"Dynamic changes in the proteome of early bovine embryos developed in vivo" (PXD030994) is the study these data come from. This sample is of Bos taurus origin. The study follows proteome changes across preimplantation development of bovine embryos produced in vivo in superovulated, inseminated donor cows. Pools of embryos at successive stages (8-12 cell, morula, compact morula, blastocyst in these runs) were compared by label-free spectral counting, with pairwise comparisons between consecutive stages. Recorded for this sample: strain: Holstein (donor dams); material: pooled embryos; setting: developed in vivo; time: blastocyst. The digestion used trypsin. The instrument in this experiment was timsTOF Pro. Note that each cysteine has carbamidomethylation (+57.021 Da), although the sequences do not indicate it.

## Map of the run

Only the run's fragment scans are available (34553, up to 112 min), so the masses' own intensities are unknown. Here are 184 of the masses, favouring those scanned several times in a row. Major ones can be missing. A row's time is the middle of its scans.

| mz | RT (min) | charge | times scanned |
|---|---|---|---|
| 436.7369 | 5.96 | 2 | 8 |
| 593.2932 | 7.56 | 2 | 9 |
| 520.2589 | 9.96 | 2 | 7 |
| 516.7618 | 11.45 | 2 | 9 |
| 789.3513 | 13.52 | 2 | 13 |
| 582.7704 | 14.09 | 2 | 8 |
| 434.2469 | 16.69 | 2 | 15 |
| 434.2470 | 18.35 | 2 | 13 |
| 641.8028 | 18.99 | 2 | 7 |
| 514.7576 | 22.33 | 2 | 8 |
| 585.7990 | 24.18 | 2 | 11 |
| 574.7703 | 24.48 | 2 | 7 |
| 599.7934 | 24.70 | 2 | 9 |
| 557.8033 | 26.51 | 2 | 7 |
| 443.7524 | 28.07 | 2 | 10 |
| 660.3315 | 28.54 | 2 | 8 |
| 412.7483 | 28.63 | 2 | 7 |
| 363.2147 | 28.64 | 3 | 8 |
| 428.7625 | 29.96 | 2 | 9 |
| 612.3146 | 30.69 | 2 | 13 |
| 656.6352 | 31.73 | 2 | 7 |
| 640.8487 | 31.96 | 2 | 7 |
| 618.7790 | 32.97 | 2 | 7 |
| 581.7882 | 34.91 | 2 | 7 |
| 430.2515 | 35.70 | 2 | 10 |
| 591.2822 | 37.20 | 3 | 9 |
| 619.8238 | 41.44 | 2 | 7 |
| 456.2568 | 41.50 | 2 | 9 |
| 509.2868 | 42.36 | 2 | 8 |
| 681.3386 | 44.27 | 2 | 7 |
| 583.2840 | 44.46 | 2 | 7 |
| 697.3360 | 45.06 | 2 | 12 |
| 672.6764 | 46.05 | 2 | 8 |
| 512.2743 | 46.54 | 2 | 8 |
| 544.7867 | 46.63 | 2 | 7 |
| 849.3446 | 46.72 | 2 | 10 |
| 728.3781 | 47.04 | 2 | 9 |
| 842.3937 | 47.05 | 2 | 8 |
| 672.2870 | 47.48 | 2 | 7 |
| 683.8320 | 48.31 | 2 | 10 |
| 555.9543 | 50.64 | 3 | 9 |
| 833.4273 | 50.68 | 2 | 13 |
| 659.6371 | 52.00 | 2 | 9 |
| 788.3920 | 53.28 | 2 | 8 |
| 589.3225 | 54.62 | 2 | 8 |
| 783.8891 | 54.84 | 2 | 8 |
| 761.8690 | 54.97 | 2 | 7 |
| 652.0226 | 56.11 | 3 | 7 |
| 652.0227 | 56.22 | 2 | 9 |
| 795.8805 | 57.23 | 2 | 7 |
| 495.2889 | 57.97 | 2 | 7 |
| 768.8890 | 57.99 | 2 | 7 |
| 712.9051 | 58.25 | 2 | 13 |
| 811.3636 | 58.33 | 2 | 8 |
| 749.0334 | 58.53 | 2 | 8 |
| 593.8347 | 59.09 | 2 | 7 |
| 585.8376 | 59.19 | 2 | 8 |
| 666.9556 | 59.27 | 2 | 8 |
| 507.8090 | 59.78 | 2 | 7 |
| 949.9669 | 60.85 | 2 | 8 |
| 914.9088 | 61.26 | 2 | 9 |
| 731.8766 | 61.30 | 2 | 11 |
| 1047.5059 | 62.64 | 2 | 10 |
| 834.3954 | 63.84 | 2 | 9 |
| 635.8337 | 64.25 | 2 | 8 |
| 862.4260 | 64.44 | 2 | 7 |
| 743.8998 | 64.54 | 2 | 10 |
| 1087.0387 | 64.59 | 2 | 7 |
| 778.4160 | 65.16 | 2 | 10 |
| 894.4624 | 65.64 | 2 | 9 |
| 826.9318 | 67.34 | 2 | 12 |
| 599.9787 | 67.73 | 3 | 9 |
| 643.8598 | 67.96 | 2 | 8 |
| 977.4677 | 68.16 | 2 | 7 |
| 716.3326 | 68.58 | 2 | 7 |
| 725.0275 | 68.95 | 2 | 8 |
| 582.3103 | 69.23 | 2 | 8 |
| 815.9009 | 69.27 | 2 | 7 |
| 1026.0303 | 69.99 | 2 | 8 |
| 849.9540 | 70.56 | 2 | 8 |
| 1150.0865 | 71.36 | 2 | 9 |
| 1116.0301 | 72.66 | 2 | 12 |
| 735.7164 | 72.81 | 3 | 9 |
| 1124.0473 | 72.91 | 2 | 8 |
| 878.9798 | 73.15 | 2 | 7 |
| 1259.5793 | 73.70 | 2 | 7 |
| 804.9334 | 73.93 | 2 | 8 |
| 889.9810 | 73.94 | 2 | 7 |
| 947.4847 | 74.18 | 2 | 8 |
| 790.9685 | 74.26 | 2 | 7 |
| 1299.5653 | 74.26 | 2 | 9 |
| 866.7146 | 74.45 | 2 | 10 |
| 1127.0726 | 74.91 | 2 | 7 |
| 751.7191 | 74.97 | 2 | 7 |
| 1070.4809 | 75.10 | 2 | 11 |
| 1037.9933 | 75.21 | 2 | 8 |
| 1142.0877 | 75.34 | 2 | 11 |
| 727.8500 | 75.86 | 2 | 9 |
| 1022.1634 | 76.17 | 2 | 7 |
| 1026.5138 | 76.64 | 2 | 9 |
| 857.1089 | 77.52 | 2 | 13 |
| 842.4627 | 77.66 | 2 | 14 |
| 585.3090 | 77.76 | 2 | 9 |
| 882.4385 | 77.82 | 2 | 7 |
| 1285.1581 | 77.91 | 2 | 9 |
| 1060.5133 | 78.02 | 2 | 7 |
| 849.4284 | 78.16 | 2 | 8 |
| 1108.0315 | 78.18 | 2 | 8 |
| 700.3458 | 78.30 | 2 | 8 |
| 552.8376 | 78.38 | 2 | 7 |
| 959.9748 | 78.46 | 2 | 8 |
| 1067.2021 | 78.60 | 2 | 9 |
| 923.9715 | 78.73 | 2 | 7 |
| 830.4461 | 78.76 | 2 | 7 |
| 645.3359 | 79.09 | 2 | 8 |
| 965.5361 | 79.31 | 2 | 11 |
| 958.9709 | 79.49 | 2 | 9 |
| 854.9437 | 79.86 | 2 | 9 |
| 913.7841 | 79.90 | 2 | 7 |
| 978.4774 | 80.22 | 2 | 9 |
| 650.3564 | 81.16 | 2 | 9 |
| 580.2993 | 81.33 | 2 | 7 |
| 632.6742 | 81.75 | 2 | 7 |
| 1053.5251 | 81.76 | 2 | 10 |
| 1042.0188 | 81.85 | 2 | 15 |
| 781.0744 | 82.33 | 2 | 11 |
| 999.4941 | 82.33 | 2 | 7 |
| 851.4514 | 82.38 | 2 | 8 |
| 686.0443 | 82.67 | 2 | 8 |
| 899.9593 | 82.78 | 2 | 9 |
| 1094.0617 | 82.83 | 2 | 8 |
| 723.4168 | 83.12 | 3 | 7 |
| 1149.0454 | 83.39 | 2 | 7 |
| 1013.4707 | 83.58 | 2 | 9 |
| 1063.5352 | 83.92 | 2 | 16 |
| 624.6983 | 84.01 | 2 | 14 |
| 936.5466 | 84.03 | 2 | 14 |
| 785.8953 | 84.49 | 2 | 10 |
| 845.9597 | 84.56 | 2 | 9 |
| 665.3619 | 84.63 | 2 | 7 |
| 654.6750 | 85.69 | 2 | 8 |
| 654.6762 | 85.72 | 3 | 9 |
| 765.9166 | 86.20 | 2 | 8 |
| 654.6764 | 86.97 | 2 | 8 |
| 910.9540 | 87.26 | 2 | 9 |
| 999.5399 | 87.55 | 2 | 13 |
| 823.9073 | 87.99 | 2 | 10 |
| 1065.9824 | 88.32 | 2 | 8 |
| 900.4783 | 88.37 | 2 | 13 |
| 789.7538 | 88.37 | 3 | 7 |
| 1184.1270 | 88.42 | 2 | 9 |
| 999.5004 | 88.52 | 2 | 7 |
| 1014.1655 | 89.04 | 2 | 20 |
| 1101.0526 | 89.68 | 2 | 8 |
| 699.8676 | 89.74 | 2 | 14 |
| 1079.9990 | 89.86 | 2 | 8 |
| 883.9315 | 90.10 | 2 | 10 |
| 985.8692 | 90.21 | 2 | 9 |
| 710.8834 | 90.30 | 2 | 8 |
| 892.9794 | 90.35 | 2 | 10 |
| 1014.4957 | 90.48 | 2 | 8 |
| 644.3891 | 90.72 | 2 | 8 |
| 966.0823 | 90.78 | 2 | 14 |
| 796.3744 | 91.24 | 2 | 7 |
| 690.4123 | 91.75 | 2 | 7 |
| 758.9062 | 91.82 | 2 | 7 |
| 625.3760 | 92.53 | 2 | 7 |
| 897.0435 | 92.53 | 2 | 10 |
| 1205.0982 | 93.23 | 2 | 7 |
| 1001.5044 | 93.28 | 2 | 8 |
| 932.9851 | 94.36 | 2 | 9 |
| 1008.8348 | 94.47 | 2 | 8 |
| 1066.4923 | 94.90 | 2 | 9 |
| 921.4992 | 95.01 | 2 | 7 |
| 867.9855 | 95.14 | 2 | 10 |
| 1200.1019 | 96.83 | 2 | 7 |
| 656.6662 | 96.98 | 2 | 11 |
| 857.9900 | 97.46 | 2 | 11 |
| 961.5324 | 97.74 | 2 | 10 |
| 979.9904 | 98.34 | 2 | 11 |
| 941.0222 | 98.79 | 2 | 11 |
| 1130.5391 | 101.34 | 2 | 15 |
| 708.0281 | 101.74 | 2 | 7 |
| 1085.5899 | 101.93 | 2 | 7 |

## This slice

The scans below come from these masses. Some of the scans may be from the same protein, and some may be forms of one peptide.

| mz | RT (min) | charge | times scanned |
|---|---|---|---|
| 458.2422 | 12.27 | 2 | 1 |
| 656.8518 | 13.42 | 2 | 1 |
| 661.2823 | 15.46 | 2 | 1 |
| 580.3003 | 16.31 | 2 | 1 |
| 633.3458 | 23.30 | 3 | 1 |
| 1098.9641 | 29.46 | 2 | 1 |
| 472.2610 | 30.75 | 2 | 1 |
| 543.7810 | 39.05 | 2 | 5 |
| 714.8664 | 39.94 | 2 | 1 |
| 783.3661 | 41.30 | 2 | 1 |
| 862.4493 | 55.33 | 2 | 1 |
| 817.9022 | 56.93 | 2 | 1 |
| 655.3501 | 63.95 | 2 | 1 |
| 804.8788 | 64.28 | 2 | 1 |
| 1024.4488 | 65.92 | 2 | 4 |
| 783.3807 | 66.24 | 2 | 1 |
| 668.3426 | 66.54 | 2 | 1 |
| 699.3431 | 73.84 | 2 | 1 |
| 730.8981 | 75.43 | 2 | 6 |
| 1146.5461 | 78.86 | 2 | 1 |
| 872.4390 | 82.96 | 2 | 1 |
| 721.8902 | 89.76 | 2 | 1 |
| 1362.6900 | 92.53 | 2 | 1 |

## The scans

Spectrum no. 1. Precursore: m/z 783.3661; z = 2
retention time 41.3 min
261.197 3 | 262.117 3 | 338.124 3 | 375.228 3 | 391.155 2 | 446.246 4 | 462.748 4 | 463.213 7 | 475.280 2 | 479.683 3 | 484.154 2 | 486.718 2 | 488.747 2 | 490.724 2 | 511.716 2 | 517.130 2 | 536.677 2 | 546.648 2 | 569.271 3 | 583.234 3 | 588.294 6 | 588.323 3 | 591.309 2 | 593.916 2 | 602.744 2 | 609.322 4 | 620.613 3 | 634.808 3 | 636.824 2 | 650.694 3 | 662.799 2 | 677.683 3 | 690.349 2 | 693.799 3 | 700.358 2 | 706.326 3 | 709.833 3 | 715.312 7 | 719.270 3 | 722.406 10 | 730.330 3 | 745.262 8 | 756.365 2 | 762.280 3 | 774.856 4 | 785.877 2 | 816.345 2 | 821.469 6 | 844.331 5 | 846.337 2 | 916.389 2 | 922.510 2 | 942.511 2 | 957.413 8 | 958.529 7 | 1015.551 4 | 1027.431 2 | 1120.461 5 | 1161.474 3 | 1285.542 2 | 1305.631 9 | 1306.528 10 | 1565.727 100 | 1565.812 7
Peptide: FNECGHVLYADIK (high, 99%)
Assigned peaks:
262.117 → b2
375.228 → y3
391.155 → b3
463.213 → internal-LYAD
484.154 → internal-ECGH
588.294 → y10^2+
591.309 → y5-H2O
609.322 → y5
709.833 → y12^2+
722.406 → y6
745.262 → b6
774.856 → prec-NH3^2+
816.345 → a7
821.469 → y7
844.331 → b7
957.413 → b8
958.529 → y8
1015.551 → y9
1120.461 → b9
1306.528 → b11
1565.727 → prec

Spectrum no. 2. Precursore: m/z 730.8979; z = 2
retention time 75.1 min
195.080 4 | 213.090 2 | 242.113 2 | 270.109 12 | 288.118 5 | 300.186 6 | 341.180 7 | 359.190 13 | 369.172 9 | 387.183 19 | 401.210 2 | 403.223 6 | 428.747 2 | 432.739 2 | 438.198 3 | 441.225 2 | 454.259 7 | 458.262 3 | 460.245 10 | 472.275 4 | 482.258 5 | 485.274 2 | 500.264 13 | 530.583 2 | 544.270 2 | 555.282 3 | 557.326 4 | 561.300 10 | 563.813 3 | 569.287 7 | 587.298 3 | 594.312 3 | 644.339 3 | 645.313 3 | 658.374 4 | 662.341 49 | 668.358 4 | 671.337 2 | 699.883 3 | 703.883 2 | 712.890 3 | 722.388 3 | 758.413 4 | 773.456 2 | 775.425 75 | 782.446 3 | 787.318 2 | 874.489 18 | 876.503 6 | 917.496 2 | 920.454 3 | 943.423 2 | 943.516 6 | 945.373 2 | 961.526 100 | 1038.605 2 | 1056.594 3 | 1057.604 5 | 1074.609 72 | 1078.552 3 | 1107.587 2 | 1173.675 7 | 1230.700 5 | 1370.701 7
Peptide: ETGVISVLTTGLDR (high, 99%)
Assigned peaks:
213.090 → b2-H2O
270.109 → b3-H2O
288.118 → b3
359.190 → a4
369.172 → b4-H2O
387.183 → b4
403.223 → y3
428.747 → y8-H2O^2+
460.245 → y4
472.275 → a5
482.258 → b5-H2O
500.264 → b5
544.270 → y5-NH3
561.300 → y5
569.287 → b6-H2O
587.298 → b6
644.339 → y6-H2O
645.313 → y6-NH3
662.341 → y6
668.358 → b7-H2O
722.388 → prec-NH3^2+
758.413 → y7-NH3
775.425 → y7
874.489 → y8
943.516 → y9-H2O
961.526 → y9
1056.594 → y10-H2O
1074.609 → y10
1173.675 → y11
1230.700 → y12

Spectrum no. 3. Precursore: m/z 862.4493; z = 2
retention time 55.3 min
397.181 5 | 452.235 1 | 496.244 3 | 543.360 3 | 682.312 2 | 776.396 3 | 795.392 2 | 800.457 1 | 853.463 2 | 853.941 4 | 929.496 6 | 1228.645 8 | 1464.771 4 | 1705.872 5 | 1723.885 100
Peptide: ATSHVGEIEQELALAR (high, 99%)
Assigned peaks:
397.181 → b4
496.244 → b5
543.360 → y5
682.312 → b7
776.396 → y14^2+
795.392 → b8
800.457 → y7
853.941 → prec-NH3^2+
929.496 → y8
1228.645 → y11
1464.771 → y13
1723.885 → prec

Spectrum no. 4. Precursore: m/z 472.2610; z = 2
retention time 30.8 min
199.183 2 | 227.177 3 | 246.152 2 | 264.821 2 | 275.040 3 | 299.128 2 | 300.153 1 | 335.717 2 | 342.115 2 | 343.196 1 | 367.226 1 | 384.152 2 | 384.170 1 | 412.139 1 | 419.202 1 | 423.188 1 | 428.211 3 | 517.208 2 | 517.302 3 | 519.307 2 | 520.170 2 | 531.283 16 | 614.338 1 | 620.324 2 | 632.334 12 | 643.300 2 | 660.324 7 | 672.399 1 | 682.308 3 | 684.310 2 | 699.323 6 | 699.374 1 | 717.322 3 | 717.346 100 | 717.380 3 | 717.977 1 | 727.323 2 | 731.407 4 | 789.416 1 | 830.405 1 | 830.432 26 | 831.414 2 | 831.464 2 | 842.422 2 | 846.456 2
Peptide: LLGELQDR (high, 99%)
Assigned peaks:
300.153 → internal-LGE
428.211 → internal-GELQ
531.283 → y4
643.300 → y5-NH3
660.324 → y5
717.346 → y6
830.432 → y7

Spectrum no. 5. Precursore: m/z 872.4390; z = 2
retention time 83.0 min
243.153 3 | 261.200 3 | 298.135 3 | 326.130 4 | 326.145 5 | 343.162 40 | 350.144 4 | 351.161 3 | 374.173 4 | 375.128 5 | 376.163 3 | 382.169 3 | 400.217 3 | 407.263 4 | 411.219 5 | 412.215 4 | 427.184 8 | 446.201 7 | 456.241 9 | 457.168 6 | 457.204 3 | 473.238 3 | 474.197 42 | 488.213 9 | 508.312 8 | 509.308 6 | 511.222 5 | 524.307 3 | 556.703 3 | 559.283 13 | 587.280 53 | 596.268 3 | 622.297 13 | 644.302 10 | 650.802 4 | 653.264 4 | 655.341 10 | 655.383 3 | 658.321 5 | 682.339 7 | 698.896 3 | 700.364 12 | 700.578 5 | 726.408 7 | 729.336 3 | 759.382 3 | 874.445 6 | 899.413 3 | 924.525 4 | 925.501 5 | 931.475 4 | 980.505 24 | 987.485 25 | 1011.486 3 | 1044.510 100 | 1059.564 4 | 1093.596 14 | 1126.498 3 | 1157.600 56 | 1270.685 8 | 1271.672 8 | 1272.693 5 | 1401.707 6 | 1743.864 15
Peptide: VNEMIIGGGM[Oxidation]AFTFLK (high, 99%)
Assigned peaks:
326.130 → b3-NH3
343.162 → b3
374.173 → internal-EMI
375.128 → internal-NEM
407.263 → y3
446.201 → a4
457.168 → b4-NH3
474.197 → b4
488.213 → internal-NEMI
508.312 → y4
559.283 → a5
587.280 → b5
655.383 → y5
700.364 → b6
726.408 → y6
987.485 → y9
1044.510 → y10
1093.596 → y11-CH4SO
1157.600 → y11
1270.685 → y12
1401.707 → y13
1743.864 → prec

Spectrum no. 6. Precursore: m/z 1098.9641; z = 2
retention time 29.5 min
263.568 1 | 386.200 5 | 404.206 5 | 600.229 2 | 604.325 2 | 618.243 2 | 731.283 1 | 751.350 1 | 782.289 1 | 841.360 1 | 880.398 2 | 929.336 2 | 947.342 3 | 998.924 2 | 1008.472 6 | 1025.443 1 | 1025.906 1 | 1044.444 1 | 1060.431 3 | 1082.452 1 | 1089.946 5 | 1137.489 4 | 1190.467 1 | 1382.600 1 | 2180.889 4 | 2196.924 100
Peptide: EAASEENSELEQEM[Oxidation]TVEQK (fairly high, 90%)
Assigned peaks:
386.200 → y3-H2O
404.206 → y3
604.325 → y5
731.283 → b7
751.350 → y6
880.398 → y7
929.336 → b9-H2O
947.342 → b9
998.924 → y17^2+
1008.472 → y8
1025.443 → y18-H2O^2+
1060.431 → b10
1089.946 → prec-H2O^2+
1137.489 → y9
2196.924 → prec

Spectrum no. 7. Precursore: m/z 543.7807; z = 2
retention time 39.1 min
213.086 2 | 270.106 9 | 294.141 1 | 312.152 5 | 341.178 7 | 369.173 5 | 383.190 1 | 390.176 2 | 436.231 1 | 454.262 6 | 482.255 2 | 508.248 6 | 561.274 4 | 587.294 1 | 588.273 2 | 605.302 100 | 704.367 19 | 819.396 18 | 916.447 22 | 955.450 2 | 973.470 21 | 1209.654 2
Peptide: VEGPVPEGFR (fairly high, 90%)
Assigned peaks:
383.190 → b4
454.262 → a5
482.255 → b5
508.248 → y4
587.294 → y5-H2O
588.273 → y5-NH3
605.302 → y5
704.367 → y6

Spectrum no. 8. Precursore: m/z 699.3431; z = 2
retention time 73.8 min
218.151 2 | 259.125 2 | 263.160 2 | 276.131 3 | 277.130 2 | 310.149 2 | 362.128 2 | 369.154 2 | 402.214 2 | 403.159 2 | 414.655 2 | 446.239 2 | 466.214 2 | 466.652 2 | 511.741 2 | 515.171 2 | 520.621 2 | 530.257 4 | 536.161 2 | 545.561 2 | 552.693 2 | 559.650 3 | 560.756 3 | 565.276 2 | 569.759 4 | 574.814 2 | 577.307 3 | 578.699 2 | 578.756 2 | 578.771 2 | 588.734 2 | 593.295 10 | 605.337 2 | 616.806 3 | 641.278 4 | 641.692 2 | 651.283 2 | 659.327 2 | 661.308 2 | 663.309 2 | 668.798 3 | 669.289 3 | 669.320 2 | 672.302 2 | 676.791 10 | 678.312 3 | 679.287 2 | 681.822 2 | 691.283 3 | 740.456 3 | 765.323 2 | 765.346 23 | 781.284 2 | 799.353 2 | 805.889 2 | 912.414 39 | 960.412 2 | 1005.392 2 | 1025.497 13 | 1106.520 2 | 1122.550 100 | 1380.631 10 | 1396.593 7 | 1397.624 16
Peptide: FQPLFGDFAAER (high, 99%)
Assigned peaks:
276.131 → b2
530.257 → internal-PLFGD
593.295 → y5
616.806 → y11-H2O^2+
765.346 → y7
912.414 → y8
1025.497 → y9
1122.550 → y10

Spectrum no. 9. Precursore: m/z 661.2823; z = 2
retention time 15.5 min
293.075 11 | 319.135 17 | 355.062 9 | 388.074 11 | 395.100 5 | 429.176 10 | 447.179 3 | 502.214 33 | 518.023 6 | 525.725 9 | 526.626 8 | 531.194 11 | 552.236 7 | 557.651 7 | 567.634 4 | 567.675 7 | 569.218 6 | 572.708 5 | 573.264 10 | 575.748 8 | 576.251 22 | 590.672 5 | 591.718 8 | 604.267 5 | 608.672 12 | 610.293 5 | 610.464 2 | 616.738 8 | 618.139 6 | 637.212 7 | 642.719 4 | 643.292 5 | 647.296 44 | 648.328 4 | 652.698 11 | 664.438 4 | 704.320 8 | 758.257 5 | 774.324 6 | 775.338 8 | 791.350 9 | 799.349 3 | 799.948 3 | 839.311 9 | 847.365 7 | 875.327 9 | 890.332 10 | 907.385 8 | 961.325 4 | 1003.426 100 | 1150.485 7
Peptide: NGFPDSGPDSNSK (high, 99%)
Assigned peaks:
319.135 → b3
502.214 → y10^2+
569.218 → internal-PDSGPD
575.748 → y11^2+
604.267 → y12^2+
647.296 → y6
704.320 → y7
774.324 → y8-NH3
791.350 → y8
1003.426 → y10
1150.485 → y11

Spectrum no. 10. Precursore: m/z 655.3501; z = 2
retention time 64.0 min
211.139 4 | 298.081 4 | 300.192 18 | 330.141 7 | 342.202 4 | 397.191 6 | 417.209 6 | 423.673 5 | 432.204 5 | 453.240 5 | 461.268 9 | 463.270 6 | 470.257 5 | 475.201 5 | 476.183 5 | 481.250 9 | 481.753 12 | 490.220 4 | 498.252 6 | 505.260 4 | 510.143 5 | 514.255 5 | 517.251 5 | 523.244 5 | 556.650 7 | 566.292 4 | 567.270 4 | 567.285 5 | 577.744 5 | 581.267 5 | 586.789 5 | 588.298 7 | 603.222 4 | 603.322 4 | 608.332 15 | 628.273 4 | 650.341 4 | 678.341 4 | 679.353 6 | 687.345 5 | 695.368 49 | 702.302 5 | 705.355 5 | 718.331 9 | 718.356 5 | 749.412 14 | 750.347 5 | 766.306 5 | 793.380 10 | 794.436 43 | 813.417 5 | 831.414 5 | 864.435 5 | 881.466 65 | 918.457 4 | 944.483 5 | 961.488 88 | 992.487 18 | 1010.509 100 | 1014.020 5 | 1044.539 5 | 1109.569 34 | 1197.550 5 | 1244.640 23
Peptide: SLVESVSFSLNK (high, 99%)
Assigned peaks:
300.192 → b3
342.202 → internal-LVE
461.268 → y4
498.252 → b5-H2O
603.322 → y11-NH3^2+
608.332 → y5
678.341 → y6-NH3
695.368 → y6
794.436 → y7
831.414 → b8-H2O
864.435 → y8-NH3
881.466 → y8
918.457 → b9-H2O
1010.509 → y9
1109.569 → y10

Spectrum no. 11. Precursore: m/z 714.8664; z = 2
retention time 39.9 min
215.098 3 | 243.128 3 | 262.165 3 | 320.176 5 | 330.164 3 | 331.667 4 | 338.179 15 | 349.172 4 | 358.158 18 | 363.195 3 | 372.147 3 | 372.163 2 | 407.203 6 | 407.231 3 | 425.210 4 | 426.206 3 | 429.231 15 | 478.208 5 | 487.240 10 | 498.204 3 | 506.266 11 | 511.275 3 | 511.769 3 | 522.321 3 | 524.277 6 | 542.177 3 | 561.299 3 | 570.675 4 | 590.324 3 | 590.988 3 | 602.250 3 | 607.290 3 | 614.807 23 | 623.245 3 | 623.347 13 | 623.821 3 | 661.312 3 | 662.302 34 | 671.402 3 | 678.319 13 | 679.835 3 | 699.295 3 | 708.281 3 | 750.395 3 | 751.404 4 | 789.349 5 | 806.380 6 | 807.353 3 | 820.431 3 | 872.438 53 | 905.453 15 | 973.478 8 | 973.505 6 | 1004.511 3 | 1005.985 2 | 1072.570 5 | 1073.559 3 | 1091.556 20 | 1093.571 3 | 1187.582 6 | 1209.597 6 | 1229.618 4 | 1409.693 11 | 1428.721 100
Peptide: SLHSVVQSLESDK (high, 99%)
Assigned peaks:
320.176 → b3-H2O
330.164 → internal-SLE
338.179 → b3
349.172 → y3
407.203 → b4-H2O
425.210 → b4
478.208 → y4
506.266 → b5-H2O
524.277 → b5
614.807 → y11^2+
623.347 → b6
678.319 → y6
751.404 → b7
789.349 → y7-NH3
806.380 → y7
820.431 → b8-H2O
905.453 → y8
1004.511 → y9
1073.559 → y10-H2O
1091.556 → y10
1428.721 → prec

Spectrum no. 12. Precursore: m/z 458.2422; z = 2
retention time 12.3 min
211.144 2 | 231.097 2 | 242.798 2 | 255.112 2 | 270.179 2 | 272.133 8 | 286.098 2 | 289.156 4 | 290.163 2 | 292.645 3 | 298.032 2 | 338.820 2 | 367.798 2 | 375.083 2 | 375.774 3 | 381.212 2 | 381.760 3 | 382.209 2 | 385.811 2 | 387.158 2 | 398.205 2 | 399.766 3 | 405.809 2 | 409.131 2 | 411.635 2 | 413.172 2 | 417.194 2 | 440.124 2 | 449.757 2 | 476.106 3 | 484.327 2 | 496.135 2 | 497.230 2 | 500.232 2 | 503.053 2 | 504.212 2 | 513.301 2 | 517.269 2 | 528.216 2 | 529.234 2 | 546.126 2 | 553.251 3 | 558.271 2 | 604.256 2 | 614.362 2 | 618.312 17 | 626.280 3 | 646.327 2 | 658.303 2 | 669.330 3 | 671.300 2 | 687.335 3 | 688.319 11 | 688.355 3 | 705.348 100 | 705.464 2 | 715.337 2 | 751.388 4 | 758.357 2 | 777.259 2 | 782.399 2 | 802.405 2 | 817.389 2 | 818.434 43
Peptide: PISTLDNR (medium, 80%)
Assigned peaks:
211.144 → b2
270.179 → a3
272.133 → y2-NH3
289.156 → y2
381.212 → b4-H2O
387.158 → y3-NH3
417.194 → internal-STLD
517.269 → y4
618.312 → y5
687.335 → y6-H2O
688.319 → y6-NH3
705.348 → y6
818.434 → y7

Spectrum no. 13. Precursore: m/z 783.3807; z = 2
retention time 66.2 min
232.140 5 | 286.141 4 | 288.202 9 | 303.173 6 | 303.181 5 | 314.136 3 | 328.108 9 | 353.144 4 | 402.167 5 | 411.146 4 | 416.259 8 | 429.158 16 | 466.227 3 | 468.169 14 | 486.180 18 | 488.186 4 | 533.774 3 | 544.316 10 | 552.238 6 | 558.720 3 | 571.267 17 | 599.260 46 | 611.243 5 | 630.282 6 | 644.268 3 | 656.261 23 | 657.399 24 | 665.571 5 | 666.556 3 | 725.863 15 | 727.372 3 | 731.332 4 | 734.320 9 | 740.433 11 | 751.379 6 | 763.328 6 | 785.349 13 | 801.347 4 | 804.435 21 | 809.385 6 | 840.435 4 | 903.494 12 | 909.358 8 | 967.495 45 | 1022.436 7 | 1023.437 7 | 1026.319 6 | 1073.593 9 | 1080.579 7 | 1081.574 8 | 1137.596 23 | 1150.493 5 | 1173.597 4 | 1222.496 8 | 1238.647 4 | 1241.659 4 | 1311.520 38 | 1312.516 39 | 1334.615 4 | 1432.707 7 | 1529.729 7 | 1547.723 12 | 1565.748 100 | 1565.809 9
Peptide: DPDTGLYM[Oxidation]LQLAGR (high, 99%)
Assigned peaks:
232.140 → y2
303.173 → y3
328.108 → b3
411.146 → b4-H2O
416.259 → y4
429.158 → b4
468.169 → b5-H2O
486.180 → b5
544.316 → y5
571.267 → a6
599.260 → b6
657.399 → y6
725.863 → y13^2+
740.433 → y7-CH4SO
751.379 → prec-CH4SO^2+
804.435 → y7
903.494 → y8-CH4SO
909.358 → b8
967.495 → y8
1022.436 → b9
1023.437 → b9 13C
1080.579 → y9
1081.574 → y9 13C
1137.596 → y10
1150.493 → b10
1238.647 → y11
1334.615 → b12
1432.707 → y13-H2O
1565.748 → prec

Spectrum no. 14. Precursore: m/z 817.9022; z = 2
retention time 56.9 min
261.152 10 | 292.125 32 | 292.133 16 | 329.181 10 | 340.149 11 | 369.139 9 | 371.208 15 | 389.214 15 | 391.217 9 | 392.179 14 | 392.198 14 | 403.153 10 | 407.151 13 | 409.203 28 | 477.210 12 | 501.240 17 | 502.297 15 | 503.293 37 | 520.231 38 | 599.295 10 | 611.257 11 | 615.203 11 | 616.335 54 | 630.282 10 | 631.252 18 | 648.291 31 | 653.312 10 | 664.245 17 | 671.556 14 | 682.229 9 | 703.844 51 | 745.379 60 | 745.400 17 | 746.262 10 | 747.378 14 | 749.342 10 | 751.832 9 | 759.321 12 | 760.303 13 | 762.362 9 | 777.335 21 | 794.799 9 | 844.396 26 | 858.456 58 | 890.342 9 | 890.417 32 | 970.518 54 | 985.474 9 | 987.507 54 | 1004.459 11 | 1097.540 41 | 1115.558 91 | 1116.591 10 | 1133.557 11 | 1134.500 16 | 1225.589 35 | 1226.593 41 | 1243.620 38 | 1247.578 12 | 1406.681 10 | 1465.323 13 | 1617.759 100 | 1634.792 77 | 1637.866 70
Peptide: LDYQQEIENLQNK (high, 99%)
Assigned peaks:
261.152 → y2
292.125 → internal-YQ
389.214 → y3
392.179 → b3
407.151 → internal-DYQ
502.297 → y4
520.231 → b4
616.335 → y5
630.282 → b5-H2O
648.291 → b5
703.844 → y11^2+
745.379 → y6
749.342 → a6
759.321 → b6-H2O
760.303 → b6-NH3
777.335 → b6
858.456 → y7
890.417 → b7
987.507 → y8
1097.540 → y9-H2O
1115.558 → y9
1226.593 → y10-NH3
1243.620 → y10
1406.681 → y11
1634.792 → prec

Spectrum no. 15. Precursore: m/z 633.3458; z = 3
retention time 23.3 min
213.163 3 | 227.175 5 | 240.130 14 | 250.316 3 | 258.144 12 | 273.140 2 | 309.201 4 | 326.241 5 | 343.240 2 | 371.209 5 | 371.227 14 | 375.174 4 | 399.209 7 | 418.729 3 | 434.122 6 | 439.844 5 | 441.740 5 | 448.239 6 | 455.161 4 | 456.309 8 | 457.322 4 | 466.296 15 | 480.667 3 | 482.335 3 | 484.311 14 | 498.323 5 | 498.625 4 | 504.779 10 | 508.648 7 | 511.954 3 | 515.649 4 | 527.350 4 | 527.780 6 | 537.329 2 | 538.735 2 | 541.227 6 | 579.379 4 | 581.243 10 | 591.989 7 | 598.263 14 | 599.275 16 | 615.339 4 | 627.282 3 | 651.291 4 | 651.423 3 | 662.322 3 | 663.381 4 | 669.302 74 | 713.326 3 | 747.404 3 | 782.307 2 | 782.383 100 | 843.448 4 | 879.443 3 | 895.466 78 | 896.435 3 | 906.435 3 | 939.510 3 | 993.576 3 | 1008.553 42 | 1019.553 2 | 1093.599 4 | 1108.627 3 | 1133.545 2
Peptide: not identified

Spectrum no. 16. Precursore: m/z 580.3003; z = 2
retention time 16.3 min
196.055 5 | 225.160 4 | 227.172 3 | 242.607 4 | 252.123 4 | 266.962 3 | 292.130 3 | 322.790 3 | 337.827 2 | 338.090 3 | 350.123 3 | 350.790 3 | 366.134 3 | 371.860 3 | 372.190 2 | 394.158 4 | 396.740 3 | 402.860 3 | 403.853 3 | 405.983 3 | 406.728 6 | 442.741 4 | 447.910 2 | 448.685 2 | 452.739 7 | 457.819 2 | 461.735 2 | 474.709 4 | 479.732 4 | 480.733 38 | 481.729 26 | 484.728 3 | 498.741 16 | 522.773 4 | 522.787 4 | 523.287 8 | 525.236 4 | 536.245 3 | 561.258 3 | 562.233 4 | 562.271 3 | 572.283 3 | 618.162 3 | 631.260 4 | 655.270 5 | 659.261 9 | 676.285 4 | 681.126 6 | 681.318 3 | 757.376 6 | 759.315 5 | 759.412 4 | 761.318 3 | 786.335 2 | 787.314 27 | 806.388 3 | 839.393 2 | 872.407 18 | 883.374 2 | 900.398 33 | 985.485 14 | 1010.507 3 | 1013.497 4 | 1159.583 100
Peptide: DEREEQLIK (high, 98%)
Assigned peaks:
394.158 → b6^2+
498.741 → b8-NH3^2+
522.787 → y8^2+
631.260 → a5
659.261 → b5
759.315 → a6
759.412 → y6
787.314 → b6
872.407 → a7
883.374 → b7-NH3
900.398 → b7
985.485 → a8
1013.497 → b8
1159.583 → prec

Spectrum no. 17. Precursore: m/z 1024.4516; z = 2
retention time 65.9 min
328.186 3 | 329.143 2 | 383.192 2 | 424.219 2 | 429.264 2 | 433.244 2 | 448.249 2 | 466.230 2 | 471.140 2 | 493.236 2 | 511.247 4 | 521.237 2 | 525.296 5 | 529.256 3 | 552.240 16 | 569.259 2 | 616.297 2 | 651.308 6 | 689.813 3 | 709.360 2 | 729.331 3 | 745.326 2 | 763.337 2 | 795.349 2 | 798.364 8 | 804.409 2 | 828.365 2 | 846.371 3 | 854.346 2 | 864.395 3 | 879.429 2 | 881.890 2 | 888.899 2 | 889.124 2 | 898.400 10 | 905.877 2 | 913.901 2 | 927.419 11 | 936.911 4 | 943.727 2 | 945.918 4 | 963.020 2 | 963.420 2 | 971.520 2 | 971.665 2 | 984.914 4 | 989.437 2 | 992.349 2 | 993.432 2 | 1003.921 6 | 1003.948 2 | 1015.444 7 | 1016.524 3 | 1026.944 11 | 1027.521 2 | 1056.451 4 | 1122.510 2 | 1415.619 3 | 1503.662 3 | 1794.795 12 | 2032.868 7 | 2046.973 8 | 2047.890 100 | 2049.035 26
Peptide: ASSTLSSETQEEFVDDFR (fairly high, 90%)
Assigned peaks:
329.143 → b4-H2O
529.256 → b6-H2O
552.240 → y4
616.297 → b7-H2O
651.308 → y5
745.326 → b8-H2O
763.337 → b8
798.364 → y6
846.371 → b9-H2O
864.395 → b9
927.419 → y7
936.911 → y16-NH3^2+
1015.444 → prec-H2O^2+
1056.451 → y8
2047.890 → prec

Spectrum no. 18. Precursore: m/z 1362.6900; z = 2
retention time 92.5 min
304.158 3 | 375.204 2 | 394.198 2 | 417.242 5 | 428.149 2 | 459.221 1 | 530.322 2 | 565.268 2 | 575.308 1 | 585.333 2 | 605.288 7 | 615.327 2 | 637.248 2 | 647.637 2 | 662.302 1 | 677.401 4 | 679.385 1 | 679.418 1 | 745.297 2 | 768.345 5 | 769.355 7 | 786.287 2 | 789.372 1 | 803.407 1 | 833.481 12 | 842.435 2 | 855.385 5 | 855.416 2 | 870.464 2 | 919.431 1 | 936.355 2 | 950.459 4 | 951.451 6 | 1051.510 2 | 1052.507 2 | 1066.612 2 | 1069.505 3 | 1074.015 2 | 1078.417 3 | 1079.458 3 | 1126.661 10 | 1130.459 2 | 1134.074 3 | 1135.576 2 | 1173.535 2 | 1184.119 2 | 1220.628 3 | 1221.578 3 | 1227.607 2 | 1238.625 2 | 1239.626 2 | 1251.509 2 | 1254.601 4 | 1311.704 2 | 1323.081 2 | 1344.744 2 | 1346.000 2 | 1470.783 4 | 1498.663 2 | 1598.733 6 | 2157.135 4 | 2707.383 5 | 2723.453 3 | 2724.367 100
Peptide: ETQVFYSITGQGADTPPVGVFIIER (high, 99%)
Assigned peaks:
304.158 → y2
417.242 → y3
530.322 → y4
605.288 → b5
677.401 → y5
768.345 → b6
833.481 → y7
855.385 → b7
870.464 → y17-NH3^2+
950.459 → b8-H2O
951.451 → b8-NH3
1051.510 → b9-H2O
1052.507 → b9-NH3
1069.505 → b9
1126.661 → y10
1134.074 → y21^2+
1238.625 → y23-H2O^2+
1254.601 → b11
1470.783 → y14
1598.733 → b15
2724.367 → prec

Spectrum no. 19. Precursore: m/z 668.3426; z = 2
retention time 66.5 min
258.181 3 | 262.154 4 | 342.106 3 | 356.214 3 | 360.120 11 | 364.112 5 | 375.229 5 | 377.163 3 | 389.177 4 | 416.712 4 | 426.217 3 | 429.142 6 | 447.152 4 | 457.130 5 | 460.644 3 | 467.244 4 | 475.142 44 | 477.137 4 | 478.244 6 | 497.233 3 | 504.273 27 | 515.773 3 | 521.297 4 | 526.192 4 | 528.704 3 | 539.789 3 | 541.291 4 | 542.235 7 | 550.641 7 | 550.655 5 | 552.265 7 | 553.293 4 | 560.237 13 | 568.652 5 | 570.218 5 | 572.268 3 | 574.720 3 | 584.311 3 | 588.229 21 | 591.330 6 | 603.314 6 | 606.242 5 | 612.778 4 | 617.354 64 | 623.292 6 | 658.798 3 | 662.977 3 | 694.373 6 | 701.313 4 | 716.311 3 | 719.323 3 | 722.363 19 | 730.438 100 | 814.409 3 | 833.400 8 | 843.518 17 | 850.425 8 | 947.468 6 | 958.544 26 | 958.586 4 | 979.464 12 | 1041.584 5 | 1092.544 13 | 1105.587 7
Peptide: ETM[Oxidation]DILLEISR (high, 99%)
Assigned peaks:
262.154 → y2
360.120 → b3-H2O
364.112 → internal-TM[Oxidation]D
375.229 → y3
475.142 → b4-H2O
504.273 → y4
521.297 → y9-CH4SO^2+
553.293 → y9^2+
588.229 → b5-H2O
606.242 → b5
617.354 → y5
701.313 → b6-H2O
719.323 → b6
730.438 → y6
814.409 → b7-H2O
843.518 → y7
958.544 → y8
1041.584 → y9-CH4SO
1105.587 → y9
Probably mixed in: ELLEQVAEFEK (2+), giving b3 356.214, y4 552.265, y6 722.363, y7 850.425, y8 979.464, y9 1092.544

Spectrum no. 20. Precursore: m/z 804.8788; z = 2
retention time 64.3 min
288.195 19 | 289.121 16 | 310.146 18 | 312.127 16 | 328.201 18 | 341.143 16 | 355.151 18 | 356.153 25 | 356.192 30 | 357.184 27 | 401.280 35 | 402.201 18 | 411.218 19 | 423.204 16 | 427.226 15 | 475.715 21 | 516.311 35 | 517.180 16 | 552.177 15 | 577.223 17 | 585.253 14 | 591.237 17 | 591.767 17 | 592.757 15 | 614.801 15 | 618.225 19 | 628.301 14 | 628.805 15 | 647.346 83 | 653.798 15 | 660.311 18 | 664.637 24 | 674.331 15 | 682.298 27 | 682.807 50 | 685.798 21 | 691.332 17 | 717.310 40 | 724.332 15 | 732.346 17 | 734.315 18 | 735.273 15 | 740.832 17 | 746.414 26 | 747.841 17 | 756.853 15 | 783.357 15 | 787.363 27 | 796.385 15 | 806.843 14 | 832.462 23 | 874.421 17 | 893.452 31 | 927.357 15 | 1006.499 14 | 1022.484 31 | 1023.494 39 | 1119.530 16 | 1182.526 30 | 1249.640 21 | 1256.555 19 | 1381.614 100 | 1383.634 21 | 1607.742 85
Peptide: VQQACEM[Oxidation]VMDILR (high, 99%)
Assigned peaks:
288.195 → y2
328.201 → a3
356.192 → b3
401.280 → y3
427.226 → b4
516.311 → y4
591.767 → y9^2+
647.346 → y5
682.298 → y11-H2O^2+
682.807 → y11-NH3^2+
746.414 → y6
893.452 → y7
1022.484 → y8
1023.494 → y8 13C
1182.526 → y9
1381.614 → y11

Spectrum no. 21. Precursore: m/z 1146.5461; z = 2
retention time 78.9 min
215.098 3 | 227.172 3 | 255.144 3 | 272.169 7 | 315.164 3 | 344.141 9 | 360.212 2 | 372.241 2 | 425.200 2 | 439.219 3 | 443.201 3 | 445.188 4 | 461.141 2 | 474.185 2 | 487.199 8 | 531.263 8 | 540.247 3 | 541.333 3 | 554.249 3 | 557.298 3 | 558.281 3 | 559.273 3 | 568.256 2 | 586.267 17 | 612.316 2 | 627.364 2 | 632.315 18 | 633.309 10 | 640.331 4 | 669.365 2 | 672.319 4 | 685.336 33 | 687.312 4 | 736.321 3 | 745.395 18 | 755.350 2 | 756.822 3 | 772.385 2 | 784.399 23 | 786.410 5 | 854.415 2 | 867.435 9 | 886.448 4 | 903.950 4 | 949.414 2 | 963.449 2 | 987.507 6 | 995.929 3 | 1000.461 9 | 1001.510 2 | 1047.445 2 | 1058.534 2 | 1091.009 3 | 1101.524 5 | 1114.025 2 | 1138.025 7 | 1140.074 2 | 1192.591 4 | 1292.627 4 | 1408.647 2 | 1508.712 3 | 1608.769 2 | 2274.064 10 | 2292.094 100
Peptide: IEEDVVVTDTGM[Oxidation]ELLTCVPR (high, 99%)
Assigned peaks:
255.144 → y2-NH3
272.169 → y2
344.141 → internal-EDV
487.199 → b4
531.263 → y4
568.256 → b5-H2O
586.267 → b5
632.315 → y5
685.336 → b6
745.395 → y6
784.399 → b7
867.435 → b8-H2O
987.507 → y8
1000.461 → b9
1101.524 → b10
1138.025 → prec-NH3^2+
1292.627 → y11
1508.712 → y13
2292.094 → prec

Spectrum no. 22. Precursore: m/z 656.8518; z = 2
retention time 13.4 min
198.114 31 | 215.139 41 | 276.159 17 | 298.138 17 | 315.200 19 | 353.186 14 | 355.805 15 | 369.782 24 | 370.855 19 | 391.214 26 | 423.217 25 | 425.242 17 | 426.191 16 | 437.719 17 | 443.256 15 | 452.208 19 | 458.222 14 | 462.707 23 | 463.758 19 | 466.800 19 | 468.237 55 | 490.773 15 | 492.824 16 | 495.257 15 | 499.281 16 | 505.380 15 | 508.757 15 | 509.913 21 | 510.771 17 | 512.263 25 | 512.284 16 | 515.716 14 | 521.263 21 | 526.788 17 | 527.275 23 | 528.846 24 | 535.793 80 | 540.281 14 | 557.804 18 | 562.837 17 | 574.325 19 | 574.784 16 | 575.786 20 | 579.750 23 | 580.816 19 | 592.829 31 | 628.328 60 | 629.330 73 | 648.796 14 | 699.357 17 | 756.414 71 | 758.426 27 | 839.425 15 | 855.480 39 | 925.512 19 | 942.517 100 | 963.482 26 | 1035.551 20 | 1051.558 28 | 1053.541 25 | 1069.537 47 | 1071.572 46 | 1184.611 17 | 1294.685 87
Peptide: ELQSVKPSEAPK (high, 99%)
Assigned peaks:
215.139 → a2
298.138 → internal-EAP
315.200 → y3
353.186 → b3-H2O
443.256 → internal-QSVK
458.222 → b4
526.788 → y10-H2O^2+
527.275 → y10-NH3^2+
535.793 → y10^2+
628.328 → y6
756.414 → y7
855.480 → y8
925.512 → y9-NH3
942.517 → y9
1051.558 → b10-H2O
1053.541 → y10-NH3
1069.537 → b10

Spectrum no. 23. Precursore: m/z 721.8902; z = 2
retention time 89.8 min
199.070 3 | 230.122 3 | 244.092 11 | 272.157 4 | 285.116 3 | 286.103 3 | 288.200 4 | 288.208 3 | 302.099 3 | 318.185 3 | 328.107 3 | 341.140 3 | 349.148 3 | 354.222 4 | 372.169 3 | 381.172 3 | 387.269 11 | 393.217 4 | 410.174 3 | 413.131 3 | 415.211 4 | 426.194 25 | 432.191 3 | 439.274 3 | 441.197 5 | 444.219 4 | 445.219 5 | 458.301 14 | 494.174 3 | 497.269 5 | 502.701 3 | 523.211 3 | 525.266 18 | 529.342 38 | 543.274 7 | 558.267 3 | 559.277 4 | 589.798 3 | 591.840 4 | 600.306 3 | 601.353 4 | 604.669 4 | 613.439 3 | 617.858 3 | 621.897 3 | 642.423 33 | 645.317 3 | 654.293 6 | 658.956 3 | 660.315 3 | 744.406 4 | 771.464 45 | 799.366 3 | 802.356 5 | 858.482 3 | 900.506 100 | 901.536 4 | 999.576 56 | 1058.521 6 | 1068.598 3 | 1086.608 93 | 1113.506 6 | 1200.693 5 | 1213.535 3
Peptide: DGALSVEELAAVLR (high, 99%)
Assigned peaks:
244.092 → b3
272.157 → internal-ALS
288.200 → y2
387.269 → y3
426.194 → b5-H2O
458.301 → y4
525.266 → b6-H2O
529.342 → y5
543.274 → b6
591.840 → y11-NH3^2+
642.423 → y6
771.464 → y7
900.506 → y8
999.576 → y9
1068.598 → y10-H2O
1086.608 → y10

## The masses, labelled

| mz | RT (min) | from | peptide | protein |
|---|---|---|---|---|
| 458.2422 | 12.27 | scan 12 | PISTLDNR (uncertain) | - |
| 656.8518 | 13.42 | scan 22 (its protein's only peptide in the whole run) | ELQSVKPSEAPK | GPKOW (rests on one peptide) |
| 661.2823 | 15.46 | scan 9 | NGFPDSGPDSNSK | DDX21 |
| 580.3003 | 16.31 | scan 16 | DEREEQLIK | CLIP1 |
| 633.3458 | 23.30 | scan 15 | unknown | - |
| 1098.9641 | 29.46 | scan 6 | EAASEENSELEQEM[Oxidation]TVEQK | DDX21 |
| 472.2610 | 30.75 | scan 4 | LLGELQDR | DDX21 |
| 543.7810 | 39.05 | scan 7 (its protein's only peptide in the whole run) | VEGPVPEGFR | TAF1C (rests on one peptide) |
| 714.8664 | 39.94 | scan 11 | SLHSVVQSLESDK | CLIP1 |
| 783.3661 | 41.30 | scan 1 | FNECGHVLYADIK | HNRNPM |
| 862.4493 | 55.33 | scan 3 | ATSHVGEIEQELALAR | CLIP1 |
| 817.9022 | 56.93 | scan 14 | LDYQQEIENLQNK | CLIP1 |
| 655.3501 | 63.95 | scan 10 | SLVESVSFSLNK | PPA2 |
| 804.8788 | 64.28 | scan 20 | VQQACEM[Oxidation]VMDILR | KHSRP |
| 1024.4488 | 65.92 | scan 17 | ASSTLSSETQEEFVDDFR | CLIP1 |
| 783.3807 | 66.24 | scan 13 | DPDTGLYM[Oxidation]LQLAGR | EPPK1 |
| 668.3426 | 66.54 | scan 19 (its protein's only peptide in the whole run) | ETM[Oxidation]DILLEISR | MZT1 (rests on one peptide) |
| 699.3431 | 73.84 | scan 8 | FQPLFGDFAAER | RRS1 |
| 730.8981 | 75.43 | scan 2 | ETGVISVLTTGLDR | CDH1 |
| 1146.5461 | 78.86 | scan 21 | IEEDVVVTDTGM[Oxidation]ELLTCVPR | PEPD |
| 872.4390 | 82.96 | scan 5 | VNEMIIGGGM[Oxidation]AFTFLK | PGK1 |
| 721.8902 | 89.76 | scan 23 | DGALSVEELAAVLR | EPPK1 |
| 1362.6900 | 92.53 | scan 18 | ETQVFYSITGQGADTPPVGVFIIER | a variant or close relative of CDH1 |

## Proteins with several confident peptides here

- Scans 2 and 18: 2 peptides of Cadherin-1 (CDH1, Q6R8F2) or of its close relatives.
- Scans 3, 11, 14, 16 and 17: 5 peptides of CAP-Gly domain containing linker protein 1 (CLIP1, A0A3Q1MMB2). These scans cover residues 42-59, 381-396, 657-669, 902-910 and 2045-2057 of its 2215 residues.
- Scans 4, 6 and 9: 3 peptides of Nucleolar RNA helicase 2 (DDX21, A4FV23). These scans cover residues 154-185 and 249-256 of its 784 residues.
- Scans 13 and 23: 2 peptides of Epiplakin 1 (EPPK1, A0A3Q1LMV9). These scans cover residues 533-546 and 2405-2418 of its 3449 residues.